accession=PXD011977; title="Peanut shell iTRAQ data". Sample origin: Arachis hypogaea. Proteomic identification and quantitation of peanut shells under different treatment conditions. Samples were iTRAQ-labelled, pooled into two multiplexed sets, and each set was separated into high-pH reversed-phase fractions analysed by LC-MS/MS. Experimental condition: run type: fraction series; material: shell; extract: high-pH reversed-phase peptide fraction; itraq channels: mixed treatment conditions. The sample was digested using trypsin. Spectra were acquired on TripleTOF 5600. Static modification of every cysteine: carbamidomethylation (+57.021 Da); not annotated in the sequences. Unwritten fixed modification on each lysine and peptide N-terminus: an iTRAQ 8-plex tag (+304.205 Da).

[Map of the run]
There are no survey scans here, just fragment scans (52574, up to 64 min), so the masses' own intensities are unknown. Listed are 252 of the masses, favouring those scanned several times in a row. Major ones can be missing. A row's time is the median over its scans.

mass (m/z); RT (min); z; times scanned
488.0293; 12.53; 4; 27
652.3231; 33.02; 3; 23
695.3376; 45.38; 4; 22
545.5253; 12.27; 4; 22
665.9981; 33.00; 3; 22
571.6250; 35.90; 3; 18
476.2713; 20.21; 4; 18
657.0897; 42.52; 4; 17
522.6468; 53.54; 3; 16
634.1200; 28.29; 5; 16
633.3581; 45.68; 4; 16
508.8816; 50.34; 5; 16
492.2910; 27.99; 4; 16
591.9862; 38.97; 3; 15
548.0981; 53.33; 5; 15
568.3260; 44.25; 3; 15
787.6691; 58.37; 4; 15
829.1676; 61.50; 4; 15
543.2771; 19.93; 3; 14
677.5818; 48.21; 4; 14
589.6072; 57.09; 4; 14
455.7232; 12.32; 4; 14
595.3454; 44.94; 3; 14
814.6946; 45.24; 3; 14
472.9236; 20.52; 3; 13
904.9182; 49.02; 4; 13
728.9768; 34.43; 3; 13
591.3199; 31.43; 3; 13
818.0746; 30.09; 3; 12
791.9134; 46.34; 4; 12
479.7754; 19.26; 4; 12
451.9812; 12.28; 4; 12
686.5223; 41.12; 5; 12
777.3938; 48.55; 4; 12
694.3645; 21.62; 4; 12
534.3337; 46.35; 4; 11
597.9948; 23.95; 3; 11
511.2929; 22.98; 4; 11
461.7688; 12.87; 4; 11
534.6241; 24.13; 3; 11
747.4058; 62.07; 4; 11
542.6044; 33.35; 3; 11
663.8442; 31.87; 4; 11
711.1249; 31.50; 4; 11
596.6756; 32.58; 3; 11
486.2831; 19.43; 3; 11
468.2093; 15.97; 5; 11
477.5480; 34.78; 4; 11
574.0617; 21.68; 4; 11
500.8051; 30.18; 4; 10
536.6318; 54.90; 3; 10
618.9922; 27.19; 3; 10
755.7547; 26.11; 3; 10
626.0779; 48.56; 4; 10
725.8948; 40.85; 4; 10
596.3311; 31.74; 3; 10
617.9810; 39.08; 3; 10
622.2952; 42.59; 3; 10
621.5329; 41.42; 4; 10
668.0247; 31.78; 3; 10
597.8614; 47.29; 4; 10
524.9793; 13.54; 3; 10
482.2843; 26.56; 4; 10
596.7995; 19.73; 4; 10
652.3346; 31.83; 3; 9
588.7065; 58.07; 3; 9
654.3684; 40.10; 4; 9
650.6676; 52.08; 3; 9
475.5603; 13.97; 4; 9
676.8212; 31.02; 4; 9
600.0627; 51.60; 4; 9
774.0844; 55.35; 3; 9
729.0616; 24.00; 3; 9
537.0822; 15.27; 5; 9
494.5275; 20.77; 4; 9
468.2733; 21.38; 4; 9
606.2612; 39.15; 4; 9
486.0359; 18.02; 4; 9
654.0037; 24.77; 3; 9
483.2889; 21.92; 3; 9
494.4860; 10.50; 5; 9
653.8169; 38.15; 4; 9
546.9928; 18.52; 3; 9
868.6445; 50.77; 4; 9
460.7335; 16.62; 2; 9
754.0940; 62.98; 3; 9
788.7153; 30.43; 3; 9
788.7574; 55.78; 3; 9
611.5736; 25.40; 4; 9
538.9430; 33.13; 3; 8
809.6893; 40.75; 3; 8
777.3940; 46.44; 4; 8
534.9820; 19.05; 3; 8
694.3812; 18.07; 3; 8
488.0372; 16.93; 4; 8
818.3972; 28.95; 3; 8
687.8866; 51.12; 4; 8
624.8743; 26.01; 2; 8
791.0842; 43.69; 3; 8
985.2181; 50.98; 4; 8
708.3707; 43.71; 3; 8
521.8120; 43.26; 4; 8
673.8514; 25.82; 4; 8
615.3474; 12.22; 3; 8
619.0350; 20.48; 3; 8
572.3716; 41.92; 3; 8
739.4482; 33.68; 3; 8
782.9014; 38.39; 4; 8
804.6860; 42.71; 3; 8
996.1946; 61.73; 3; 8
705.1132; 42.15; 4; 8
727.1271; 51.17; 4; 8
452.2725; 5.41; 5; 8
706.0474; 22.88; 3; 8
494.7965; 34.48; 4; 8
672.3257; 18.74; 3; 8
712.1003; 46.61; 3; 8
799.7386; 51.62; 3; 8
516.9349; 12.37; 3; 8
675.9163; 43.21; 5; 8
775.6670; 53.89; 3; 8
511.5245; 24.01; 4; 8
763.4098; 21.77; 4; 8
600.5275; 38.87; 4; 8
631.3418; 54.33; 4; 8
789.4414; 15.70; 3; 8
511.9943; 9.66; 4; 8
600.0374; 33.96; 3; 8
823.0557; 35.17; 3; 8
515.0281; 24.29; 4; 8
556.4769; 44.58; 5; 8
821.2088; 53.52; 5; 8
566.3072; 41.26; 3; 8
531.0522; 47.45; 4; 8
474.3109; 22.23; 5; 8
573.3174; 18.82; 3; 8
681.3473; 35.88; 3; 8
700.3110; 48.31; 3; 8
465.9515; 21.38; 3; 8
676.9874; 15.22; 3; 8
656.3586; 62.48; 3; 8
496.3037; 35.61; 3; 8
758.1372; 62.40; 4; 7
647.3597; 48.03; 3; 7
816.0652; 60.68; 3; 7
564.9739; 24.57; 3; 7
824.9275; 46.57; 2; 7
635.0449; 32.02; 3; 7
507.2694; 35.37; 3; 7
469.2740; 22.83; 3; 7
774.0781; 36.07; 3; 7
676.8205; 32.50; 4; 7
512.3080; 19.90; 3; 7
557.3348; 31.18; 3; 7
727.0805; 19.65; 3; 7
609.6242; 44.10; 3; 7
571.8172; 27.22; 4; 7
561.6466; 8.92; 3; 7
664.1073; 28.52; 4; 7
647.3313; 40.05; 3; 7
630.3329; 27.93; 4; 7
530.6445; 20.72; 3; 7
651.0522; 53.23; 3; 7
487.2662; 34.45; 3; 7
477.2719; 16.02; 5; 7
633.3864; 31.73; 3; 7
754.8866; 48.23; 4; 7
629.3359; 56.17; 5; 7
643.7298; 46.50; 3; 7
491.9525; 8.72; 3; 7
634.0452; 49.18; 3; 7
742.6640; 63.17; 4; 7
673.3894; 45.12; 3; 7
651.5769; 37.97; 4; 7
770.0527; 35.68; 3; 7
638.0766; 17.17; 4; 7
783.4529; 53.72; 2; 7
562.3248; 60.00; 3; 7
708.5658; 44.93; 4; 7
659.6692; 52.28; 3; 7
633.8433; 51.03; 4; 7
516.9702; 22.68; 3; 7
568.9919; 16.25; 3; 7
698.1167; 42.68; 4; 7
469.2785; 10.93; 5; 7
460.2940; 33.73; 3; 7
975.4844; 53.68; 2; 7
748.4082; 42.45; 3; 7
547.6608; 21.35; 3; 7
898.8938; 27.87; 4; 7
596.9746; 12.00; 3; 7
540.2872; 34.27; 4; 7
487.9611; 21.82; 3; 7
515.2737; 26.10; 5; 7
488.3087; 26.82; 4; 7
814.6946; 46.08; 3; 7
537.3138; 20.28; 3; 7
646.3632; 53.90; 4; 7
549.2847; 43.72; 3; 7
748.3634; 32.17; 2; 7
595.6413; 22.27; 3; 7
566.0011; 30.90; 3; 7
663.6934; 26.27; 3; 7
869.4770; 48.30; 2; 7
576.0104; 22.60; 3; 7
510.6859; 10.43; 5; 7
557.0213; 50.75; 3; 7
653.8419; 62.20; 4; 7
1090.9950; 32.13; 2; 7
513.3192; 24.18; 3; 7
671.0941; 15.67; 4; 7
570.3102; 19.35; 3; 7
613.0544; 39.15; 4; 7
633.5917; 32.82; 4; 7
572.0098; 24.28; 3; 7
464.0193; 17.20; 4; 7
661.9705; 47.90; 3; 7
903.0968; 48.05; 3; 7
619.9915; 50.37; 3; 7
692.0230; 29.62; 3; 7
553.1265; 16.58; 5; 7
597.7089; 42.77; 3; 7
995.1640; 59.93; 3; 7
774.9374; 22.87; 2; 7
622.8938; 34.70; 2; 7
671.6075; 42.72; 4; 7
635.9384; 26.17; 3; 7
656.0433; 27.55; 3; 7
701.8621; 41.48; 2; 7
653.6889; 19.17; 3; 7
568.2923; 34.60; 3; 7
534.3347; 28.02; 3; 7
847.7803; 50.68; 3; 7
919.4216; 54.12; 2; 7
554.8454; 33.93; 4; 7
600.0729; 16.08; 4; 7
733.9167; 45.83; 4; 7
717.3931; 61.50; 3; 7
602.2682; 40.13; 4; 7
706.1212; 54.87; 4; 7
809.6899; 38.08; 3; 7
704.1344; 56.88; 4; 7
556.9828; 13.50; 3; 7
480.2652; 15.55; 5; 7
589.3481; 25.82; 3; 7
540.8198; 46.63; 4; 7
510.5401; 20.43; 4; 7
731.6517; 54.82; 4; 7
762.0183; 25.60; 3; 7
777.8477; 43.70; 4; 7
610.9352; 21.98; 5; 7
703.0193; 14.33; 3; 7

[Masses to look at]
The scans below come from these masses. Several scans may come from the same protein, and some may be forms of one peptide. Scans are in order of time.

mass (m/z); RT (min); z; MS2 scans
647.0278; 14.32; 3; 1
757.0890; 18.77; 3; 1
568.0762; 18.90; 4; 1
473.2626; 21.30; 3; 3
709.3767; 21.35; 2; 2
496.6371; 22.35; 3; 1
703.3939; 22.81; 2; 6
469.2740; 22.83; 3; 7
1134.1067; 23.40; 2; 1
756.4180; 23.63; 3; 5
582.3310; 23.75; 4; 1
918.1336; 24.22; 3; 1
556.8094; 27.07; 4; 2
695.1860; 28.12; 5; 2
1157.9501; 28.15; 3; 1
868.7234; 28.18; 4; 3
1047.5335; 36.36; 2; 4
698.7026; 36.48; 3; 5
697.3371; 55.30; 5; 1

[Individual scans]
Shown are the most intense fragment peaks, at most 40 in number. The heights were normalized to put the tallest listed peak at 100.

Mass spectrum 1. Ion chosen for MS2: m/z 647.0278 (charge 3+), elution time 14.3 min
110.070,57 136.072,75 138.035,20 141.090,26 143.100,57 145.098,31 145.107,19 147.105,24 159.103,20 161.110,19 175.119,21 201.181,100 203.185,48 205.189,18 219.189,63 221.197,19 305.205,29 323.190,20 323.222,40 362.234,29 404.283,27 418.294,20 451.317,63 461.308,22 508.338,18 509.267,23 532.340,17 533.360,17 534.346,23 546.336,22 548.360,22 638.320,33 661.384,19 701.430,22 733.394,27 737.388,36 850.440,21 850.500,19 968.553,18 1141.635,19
Ion assignments: y1 at 451.317 | b1 at 461.308 | b7 at 1141.635
Suggested sequence: RETYLSSAEFK (prob. 90%)

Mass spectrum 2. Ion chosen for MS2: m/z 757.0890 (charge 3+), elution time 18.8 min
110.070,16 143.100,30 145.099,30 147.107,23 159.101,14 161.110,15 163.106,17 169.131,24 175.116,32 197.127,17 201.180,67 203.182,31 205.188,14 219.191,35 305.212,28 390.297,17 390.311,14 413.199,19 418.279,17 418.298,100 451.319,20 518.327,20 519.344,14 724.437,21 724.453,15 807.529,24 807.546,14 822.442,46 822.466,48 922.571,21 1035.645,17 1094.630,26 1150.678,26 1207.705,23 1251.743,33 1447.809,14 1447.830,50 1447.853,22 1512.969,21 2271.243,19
Ion assignments: y1 at 175.116 | whole tag at 305.212 | a1 at 390.297 | b1 at 418.298 | y6²⁺ at 518.327 | b2 at 519.344 | y10²⁺ at 724.437 | y4 at 807.529 | b5 at 822.442 | y5 at 922.571 | y6 at 1035.645 | y7 at 1150.678 | y8 at 1251.743 | y10 at 1447.853
Suggested sequence: ITSTDPVTDIDVTKR (prob. 99%)

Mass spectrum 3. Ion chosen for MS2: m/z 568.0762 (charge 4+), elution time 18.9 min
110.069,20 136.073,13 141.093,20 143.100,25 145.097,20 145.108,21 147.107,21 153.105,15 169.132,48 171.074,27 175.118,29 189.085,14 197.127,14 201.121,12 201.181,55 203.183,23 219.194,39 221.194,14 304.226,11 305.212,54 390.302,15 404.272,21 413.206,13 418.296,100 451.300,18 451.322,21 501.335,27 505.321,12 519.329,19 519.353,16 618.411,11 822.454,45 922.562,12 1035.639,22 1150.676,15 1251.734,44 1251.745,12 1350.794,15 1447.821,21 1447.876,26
The same neutral mass as scan 2, at another charge and at about the same time. Recurring here: that scan's b1, b2, b5, y1, y5, y6, y7 and y8.
Ion assignments: y1 at 175.118 | whole tag at 305.212 | a1 at 390.302 | y4²⁺ at 404.272 | internal TDPV at 413.206 | b1 at 418.296 | b2-H2O at 501.335 | b2 at 519.353 | b5 at 822.454 | y5 at 922.562 | y6 at 1035.639 | y7 at 1150.676 | y8 at 1251.734 | y9 at 1350.794 | y10 at 1447.821
Suggested sequence: ITSTDPVTDIDVTKR (prob. 99%)

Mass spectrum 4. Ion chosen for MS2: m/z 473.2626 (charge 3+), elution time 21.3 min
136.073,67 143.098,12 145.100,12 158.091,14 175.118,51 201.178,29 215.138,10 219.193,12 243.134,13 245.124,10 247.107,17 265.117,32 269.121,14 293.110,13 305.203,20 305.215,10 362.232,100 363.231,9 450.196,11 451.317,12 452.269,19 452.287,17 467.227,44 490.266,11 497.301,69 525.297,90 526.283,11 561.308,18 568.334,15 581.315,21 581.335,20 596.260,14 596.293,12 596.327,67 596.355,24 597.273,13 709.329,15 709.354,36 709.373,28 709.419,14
Ion assignments: Imm-Y at 136.073 | y1-NH3 at 158.091 | y1 at 175.118 | internal IE-CO at 215.138 | internal IE at 243.134 | internal EY-CO at 265.117 | internal EY at 293.110 | b1 at 362.232 | y3-NH3 at 450.196 | y3 at 467.227 | a2 at 497.301 | b2 at 525.297 | a3 at 568.334 | y4 at 596.260 | b3 at 596.327 | y5 at 709.354 | b4 at 709.419
Suggested sequence: GYALIEYER (prob. 99%)

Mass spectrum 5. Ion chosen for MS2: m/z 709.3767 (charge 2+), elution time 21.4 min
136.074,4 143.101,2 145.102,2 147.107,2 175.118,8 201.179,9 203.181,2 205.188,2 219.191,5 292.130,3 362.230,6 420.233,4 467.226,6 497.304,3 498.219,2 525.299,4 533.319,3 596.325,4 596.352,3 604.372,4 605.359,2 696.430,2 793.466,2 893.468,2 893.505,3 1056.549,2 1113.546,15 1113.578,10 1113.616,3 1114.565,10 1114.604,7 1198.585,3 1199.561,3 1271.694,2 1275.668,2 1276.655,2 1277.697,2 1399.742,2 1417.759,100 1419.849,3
The same neutral mass as scan 4, at another charge and at about the same time. Shared peaks include that scan's b1, b2, b3, y1 and y3.
Ion assignments: Imm-Y at 136.074 | y1 at 175.118 | b1 at 362.230 | y3 at 467.226 | a2 at 497.304 | b2 at 525.299 | b3 at 596.325 | y7 at 893.468 | y8 at 1056.549 | b7 at 1114.604 | parent at 1417.759
Suggested sequence: GYALIEYER (prob. 99%)

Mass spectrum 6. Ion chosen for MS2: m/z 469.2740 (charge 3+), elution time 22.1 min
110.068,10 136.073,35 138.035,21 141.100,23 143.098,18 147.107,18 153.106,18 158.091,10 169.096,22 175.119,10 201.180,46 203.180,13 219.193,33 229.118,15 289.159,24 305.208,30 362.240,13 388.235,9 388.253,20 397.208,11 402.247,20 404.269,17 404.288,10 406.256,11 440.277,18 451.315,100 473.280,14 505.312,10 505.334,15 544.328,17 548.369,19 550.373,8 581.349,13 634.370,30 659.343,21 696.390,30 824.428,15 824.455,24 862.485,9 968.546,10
Ion assignments: y1-NH3 at 158.091 | y1 at 175.119 | y3 at 289.159 | y4 at 402.247 | b1 at 406.256 | y5 at 473.280 | b2 at 505.334 | y6 at 544.328 | b3 at 634.370 | y7 at 659.343 | b5 at 862.485
Suggested sequence: TVELDAALGGR (prob. 99%)

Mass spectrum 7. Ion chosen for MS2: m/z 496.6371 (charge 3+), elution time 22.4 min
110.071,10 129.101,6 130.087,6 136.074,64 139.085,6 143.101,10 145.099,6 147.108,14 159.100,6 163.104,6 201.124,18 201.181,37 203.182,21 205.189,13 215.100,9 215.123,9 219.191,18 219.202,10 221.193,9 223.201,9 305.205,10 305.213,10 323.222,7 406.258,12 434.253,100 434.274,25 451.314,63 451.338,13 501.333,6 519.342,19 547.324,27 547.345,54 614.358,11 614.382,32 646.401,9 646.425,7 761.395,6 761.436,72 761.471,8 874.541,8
Ion assignments: Imm-Y at 136.074 | internal VD at 215.100 | whole tag at 305.213 | a1 at 406.258 | b1 at 434.253 | y1 at 451.314 | a2 at 519.342 | b2 at 547.345 | y2 at 614.382 | b3 at 646.401 | b4 at 761.436
Suggested sequence: ELVDLYK (prob. 99%)

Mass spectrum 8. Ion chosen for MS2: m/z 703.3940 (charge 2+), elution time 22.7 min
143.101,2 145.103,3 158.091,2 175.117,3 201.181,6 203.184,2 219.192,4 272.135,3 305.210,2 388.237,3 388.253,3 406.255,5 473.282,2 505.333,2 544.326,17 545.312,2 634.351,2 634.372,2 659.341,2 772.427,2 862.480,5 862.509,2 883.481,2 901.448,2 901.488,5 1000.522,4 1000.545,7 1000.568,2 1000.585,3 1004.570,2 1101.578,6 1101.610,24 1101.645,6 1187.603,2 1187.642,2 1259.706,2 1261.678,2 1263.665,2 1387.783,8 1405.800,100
The same neutral mass as scan 6, in a different charge state. The peaks in common include that scan's b1, b2, b3, b5, y1, y5, y6 and y7.
Ion assignments: y1-NH3 at 158.091 | y1 at 175.117 | y3-NH3 at 272.135 | whole tag at 305.210 | b1 at 406.255 | y5 at 473.282 | b2 at 505.333 | y6 at 544.326 | b3 at 634.372 | y7 at 659.341 | y8 at 772.427 | b5 at 862.480 | y9-H2O at 883.481 | y9 at 901.488 | y10 at 1000.545 | b7 at 1004.570 | parent at 1405.800
Suggested sequence: TVELDAALGGR (prob. 99%)

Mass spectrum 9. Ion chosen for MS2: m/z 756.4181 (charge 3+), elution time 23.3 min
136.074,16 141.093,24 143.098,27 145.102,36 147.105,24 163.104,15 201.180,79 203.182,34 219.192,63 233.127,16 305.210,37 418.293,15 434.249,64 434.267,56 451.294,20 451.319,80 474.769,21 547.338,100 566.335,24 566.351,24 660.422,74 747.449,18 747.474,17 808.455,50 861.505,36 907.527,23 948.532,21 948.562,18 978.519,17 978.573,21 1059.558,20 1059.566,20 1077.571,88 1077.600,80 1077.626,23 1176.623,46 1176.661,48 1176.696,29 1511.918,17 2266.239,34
Ion assignments: whole tag at 305.210 | b1 at 434.249 | y1 at 451.319 | b2 at 547.338 | y2 at 566.351 | b3 at 660.422 | b4 at 747.449 | y4 at 808.455 | b5 at 861.505 | y5 at 907.527 | b6 at 948.532 | b7-H2O at 1059.566 | b7 at 1077.571 | b8 at 1176.623
Suggested sequence: ELLSNSEVIAVNQDK (prob. 99%)

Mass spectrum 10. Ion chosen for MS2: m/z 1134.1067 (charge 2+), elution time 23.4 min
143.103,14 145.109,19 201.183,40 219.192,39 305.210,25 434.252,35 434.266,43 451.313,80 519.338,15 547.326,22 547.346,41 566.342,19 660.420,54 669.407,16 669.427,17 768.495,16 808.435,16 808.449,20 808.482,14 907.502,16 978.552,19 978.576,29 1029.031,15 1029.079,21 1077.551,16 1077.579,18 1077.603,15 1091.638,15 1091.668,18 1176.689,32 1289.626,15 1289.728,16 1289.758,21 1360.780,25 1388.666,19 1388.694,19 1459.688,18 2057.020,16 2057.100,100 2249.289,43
Same neutral mass as scan 9, at another charge and at about the same time. Recurring here: scan 9's b1, b2, b3, b7, y1, y2 and y4.
Ion assignments: whole tag at 305.210 | b1 at 434.252 | y1 at 451.313 | a2 at 519.338 | b2 at 547.346 | y2 at 566.342 | b3 at 660.420 | y4 at 808.449 | y5 at 907.502 | y6 at 978.552 | b7 at 1077.579 | y7 at 1091.638 | b9 at 1289.728 | b10 at 1360.780
Suggested sequence: ELLSNSEVIAVNQDK (prob. 99%)

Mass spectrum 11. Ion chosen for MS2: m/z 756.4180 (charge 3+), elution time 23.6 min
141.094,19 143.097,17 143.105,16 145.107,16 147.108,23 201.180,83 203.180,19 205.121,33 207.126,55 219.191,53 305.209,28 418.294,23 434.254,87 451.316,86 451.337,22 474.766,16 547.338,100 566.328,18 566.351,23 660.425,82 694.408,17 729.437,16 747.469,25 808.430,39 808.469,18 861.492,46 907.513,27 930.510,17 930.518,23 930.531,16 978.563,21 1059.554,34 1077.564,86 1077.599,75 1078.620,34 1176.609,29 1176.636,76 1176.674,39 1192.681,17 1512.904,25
The same precursor as scan 9 and at about the same time. The peaks in common include that scan's b2, b3, b5, b7, b8, y1, y2 and y5.
Ion assignments: b1 at 434.254 | y1 at 451.316 | b2 at 547.338 | y2 at 566.351 | b3 at 660.425 | y3 at 694.408 | b4-H2O at 729.437 | b4 at 747.469 | b5 at 861.492 | y5 at 907.513 | b6-H2O at 930.518 | y6 at 978.563 | b7-H2O at 1059.554 | b7 at 1077.564 | b8 at 1176.636
Suggested sequence: ELLSNSEVIAVNQDK (prob. 99%)

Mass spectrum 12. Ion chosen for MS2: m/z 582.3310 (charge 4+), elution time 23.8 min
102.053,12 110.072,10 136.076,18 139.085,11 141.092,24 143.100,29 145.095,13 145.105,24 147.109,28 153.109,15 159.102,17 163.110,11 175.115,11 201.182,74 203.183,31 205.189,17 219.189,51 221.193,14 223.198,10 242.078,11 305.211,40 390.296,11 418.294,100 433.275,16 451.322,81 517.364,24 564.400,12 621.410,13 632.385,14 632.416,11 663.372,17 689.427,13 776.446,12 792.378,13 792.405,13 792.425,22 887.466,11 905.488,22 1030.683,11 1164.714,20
Ion assignments: Imm-E at 102.053 | whole tag at 305.211 | a1 at 390.296 | b1 at 418.294 | y1 at 451.322 | b2 at 517.364 | b3 at 632.385 | b4 at 689.427 | b5 at 776.446 | b6-H2O at 887.466 | b6 at 905.488 | y3 at 1030.683
Suggested sequence: IVDGSEFDEFKK (prob. 99%)

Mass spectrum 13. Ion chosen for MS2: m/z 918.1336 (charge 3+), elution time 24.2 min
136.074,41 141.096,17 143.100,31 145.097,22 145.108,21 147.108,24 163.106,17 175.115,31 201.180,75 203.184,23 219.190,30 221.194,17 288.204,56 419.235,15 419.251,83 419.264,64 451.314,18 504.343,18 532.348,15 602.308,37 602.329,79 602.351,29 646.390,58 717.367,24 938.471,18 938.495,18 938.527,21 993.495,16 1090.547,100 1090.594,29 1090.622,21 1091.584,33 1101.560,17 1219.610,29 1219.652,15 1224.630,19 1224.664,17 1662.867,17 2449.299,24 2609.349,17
Ion assignments: Imm-Y at 136.074 | y2 at 288.204 | b1 at 419.251 | a2 at 504.343 | b2 at 532.348 | y5 at 602.329 | b3 at 646.390 | y6 at 717.367 | b5 at 938.495 | y8 at 993.495 | y9 at 1090.547 | b6 at 1101.560 | y10 at 1219.610 | b15-NH3²⁺ at 1224.630 | b8 at 1662.867
Suggested sequence: NINYEYKEPLYDANELR (prob. 99%)

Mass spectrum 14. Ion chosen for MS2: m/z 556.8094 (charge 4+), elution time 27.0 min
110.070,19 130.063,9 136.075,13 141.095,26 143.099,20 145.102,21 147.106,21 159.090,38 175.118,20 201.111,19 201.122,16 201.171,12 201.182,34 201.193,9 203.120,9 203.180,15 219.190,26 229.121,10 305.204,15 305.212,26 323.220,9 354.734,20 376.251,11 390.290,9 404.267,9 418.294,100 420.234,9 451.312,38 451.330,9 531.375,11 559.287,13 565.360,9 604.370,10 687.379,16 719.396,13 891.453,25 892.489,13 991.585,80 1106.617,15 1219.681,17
Ion assignments: Imm-W at 159.090 | whole tag at 305.212 | y3²⁺ at 354.734 | b1 at 418.294 | y1 at 451.312 | b2 at 604.370 | b3 at 719.396 | b5 at 891.453 | y6 at 991.585 | y7 at 1106.617 | y8 at 1219.681
Suggested sequence: LWDDGIIDPADTRK isolated at M+1 (prob. 99%)

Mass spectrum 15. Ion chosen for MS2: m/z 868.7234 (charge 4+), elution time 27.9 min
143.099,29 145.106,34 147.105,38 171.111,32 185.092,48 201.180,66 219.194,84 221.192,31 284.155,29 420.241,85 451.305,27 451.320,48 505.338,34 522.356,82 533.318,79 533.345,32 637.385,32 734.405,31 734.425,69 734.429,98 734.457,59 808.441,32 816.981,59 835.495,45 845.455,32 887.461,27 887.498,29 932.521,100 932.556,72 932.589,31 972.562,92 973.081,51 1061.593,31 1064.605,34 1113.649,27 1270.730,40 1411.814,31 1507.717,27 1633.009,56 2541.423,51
Ion assignments: internal PS at 185.092 | b1 at 420.241 | y1 at 451.320 | a2 at 505.338 | y2 at 522.356 | b2 at 533.318 | y3 at 637.385 | y4 at 734.429 | b9²⁺ at 816.981 | y5 at 835.495 | b5 at 887.461 | y6 at 932.521 | b12²⁺ at 972.562 | y7 at 1061.593 | b14²⁺ at 1064.605 | b7 at 1113.649 | b18²⁺ at 1270.730 | b9 at 1633.009
Suggested sequence: DLPQELLSKPVDPSPSVEPTPDAK (prob. 99%)

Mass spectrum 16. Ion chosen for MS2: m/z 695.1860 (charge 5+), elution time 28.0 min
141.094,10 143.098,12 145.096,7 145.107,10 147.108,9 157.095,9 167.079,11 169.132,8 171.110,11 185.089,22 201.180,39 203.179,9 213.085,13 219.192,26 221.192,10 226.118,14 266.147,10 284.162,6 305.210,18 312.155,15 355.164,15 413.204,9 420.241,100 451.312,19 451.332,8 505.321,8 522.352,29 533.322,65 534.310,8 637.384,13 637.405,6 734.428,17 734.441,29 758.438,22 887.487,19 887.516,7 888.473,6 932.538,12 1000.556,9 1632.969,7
Same neutral mass as scan 15, in a different charge state and at about the same time. Recurring here: scan 15's b1, b2, y1, y2, y3, y4 and y6.
Ion assignments: internal PQ at 226.118 | internal PSV at 284.162 | internal PVD at 312.155 | internal PQE at 355.164 | internal PSVE at 413.204 | b1 at 420.241 | y1 at 451.312 | a2 at 505.321 | y2 at 522.352 | b2 at 533.322 | y3 at 637.384 | y4 at 734.441 | b4 at 758.438 | b5 at 887.487 | y6 at 932.538 | b6 at 1000.556 | b9 at 1632.969
Suggested sequence: DLPQELLSKPVDPSPSVEPTPDAK (prob. 90%)

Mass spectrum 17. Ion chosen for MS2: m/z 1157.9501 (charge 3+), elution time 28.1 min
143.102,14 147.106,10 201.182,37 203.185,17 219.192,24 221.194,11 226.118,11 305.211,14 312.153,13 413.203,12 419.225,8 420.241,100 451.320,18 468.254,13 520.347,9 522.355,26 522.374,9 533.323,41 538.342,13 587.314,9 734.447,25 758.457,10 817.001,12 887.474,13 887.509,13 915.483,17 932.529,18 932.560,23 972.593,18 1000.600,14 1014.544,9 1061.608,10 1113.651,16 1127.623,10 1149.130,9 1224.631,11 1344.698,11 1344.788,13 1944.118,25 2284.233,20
Same neutral mass as scan 15, at another charge and at about the same time. Recurring here: that scan's b1, b2, b5, b7, y1, y2 and y6.
Ion assignments: internal PQ at 226.118 | whole tag at 305.211 | internal PSVE at 413.203 | b1 at 420.241 | y1 at 451.320 | y2 at 522.355 | b2 at 533.323 | y4 at 734.447 | b9²⁺ at 817.001 | b5 at 887.474 | y6 at 932.529 | b7 at 1113.651 | y16-H2O²⁺ at 1127.623 | b12 at 1944.118
Suggested sequence: DLPQELLSKPVDPSPSVEPTPDAK (prob. 90%)

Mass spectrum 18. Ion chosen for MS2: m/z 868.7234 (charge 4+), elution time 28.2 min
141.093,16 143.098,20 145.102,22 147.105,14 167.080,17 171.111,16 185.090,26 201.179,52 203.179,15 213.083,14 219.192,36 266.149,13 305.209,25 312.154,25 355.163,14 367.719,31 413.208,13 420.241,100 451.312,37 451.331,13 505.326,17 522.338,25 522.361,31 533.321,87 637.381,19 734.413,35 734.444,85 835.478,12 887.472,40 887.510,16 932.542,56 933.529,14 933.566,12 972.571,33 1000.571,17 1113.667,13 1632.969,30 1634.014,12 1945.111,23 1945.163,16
The same precursor as scan 15 and at about the same time. Shared peaks include that scan's b7, b12²⁺, y1, y2, y3, y4, y5 and y6.
Ion assignments: internal PVD at 312.154 | internal PQE at 355.163 | y4²⁺ at 367.719 | b1 at 420.241 | y1 at 451.312 | a2 at 505.326 | y2 at 522.361 | b2 at 533.321 | y3 at 637.381 | y4 at 734.444 | y5 at 835.478 | b5 at 887.472 | y6 at 932.542 | b12²⁺ at 972.571 | b6 at 1000.571 | b7 at 1113.667 | b9 at 1632.969
Suggested sequence: DLPQELLSKPVDPSPSVEPTPDAK (prob. 99%)

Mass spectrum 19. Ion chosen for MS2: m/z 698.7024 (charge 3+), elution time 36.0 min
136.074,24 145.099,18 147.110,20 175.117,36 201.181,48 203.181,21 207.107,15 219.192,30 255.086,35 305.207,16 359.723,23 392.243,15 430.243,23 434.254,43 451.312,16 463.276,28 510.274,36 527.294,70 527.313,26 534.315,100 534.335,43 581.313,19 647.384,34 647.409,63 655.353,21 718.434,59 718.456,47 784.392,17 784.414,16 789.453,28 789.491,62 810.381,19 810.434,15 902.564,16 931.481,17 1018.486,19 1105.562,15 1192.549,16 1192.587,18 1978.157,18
Ion assignments: y1 at 175.117 | y4-NH3²⁺ at 207.107 | b1 at 392.243 | y4 at 430.243 | b2 at 463.276 | y5-NH3 at 510.274 | y5 at 527.294 | b3 at 534.315 | b4 at 647.409 | y6 at 655.353 | b5 at 718.434 | y7 at 784.392 | b6 at 789.491 | b7 at 902.564 | y8 at 931.481 | y9 at 1018.486 | y11 at 1192.549
Suggested sequence: SAAIAALSSSFEQPPSAR (prob. 99%)

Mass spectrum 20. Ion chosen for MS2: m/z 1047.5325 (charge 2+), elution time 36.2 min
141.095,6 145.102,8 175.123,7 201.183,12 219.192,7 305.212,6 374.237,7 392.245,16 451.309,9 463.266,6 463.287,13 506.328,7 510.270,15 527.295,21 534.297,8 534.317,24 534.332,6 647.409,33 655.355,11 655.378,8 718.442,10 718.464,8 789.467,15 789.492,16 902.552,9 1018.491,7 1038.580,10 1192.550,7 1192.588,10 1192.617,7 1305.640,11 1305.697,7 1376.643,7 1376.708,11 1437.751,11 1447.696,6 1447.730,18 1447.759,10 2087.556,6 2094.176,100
The same neutral mass as scan 19, in a different charge state and at about the same time. Shared peaks include that scan's b3, b4, b5, b7, y5, y6, y9 and y11.
Ion assignments: whole tag at 305.212 | b1 at 392.245 | b2 at 463.287 | a3 at 506.328 | y5-NH3 at 510.270 | y5 at 527.295 | b3 at 534.317 | b4 at 647.409 | y6 at 655.355 | b5 at 718.442 | b6 at 789.467 | b7 at 902.552 | y9 at 1018.491 | y11 at 1192.550 | y12 at 1305.640 | y14 at 1447.730
Suggested sequence: SAAIAALSSSFEQPPSAR (prob. 99%)

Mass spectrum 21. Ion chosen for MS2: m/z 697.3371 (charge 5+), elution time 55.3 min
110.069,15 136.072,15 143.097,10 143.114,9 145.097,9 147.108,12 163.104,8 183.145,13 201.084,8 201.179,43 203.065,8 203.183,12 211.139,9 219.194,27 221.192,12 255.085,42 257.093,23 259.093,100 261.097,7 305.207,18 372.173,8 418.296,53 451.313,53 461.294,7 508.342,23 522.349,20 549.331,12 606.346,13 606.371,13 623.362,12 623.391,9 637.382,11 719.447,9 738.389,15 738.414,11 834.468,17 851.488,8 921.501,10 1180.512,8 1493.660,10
Ion assignments: Imm-H at 110.069 | b1 at 418.296 | y1 at 451.313 | y2 at 522.349 | b2 at 549.331 | b3 at 606.371 | y3 at 637.382 | b4 at 719.447 | b5 at 834.468 | b6 at 921.501
Suggested sequence: LMGLDSPLLSTIHHMMDM[+15.9949]SDDNADAK (prob. 30%); alternatively LMGLDSPLLSTIHHMM[+15.9949]DMSDDNADAK (prob. 30%); alternatively LMGLDSPLLSTIHHM[+15.9949]MDMSDDNADAK (prob. 25%)

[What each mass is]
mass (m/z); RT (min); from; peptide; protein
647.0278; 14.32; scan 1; RETYLSSAEFK; HP domain-containing protein (A0A445DHP5)
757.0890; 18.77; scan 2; ITSTDPVTDIDVTKR; HP domain-containing protein (A0A445DHP5)
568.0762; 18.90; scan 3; ITSTDPVTDIDVTKR; HP domain-containing protein (A0A445DHP5)
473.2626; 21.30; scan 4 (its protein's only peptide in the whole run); GYALIEYER; RRM domain-containing protein (A0A445D6I7) (rests on one peptide)
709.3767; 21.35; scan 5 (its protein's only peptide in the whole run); GYALIEYER; RRM domain-containing protein (A0A445D6I7) (rests on one peptide)
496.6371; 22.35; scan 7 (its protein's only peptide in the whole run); ELVDLYK; glutathione transferase (A0A445EDT6) (rests on one peptide)
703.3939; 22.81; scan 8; TVELDAALGGR; HP domain-containing protein (A0A445DHP5)
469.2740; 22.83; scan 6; TVELDAALGGR; HP domain-containing protein (A0A445DHP5)
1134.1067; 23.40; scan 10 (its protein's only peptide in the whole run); ELLSNSEVIAVNQDK; Alpha-galactosidase (A0A444YYF7) (rests on one peptide)
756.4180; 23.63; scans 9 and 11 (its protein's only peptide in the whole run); ELLSNSEVIAVNQDK; Alpha-galactosidase (A0A444YYF7) (rests on one peptide)
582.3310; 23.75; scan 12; IVDGSEFDEFKK; methylcrotonoyl-CoA carboxylase (A0A444X3D6)
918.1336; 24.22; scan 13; NINYEYKEPLYDANELR; methylcrotonoyl-CoA carboxylase (A0A444X3D6)
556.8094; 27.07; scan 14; LWDDGIIDPADTRK isolated at M+1; methylcrotonoyl-CoA carboxylase (A0A444X3D6)
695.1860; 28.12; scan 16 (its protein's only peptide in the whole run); DLPQELLSKPVDPSPSVEPTPDAK; allene-oxide cyclase (A0A444X9B6) (rests on one peptide)
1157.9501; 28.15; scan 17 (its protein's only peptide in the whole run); DLPQELLSKPVDPSPSVEPTPDAK; allene-oxide cyclase (A0A444X9B6) (rests on one peptide)
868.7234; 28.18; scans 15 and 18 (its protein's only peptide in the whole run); DLPQELLSKPVDPSPSVEPTPDAK; allene-oxide cyclase (A0A444X9B6) (rests on one peptide)
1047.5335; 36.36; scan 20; SAAIAALSSSFEQPPSAR; HP domain-containing protein (A0A445DHP5)
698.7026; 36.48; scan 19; SAAIAALSSSFEQPPSAR; HP domain-containing protein (A0A445DHP5)
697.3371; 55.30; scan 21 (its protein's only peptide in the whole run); LMGLDSPLLSTIHHMMDM[+15.9949]SDDNADAK (site uncertain); SHSP domain-containing protein (A0A445C8Q9) (rests on one peptide)

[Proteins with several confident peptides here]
- Scans 1, 2, 3, 6, 8, 19 and 20: 4 peptides of HP domain-containing protein (Ahy_A04g020442, A0A445DHP5). These scans cover residues 84-94, 827-844 and 910-934 of its 975 residues.
- Scans 12, 13 and 14: 3 peptides of methylcrotonoyl-CoA carboxylase (Ahy_B10g103347, A0A444X3D6). These scans cover residues 324-340, 360-371 and 558-571 of its 595 residues.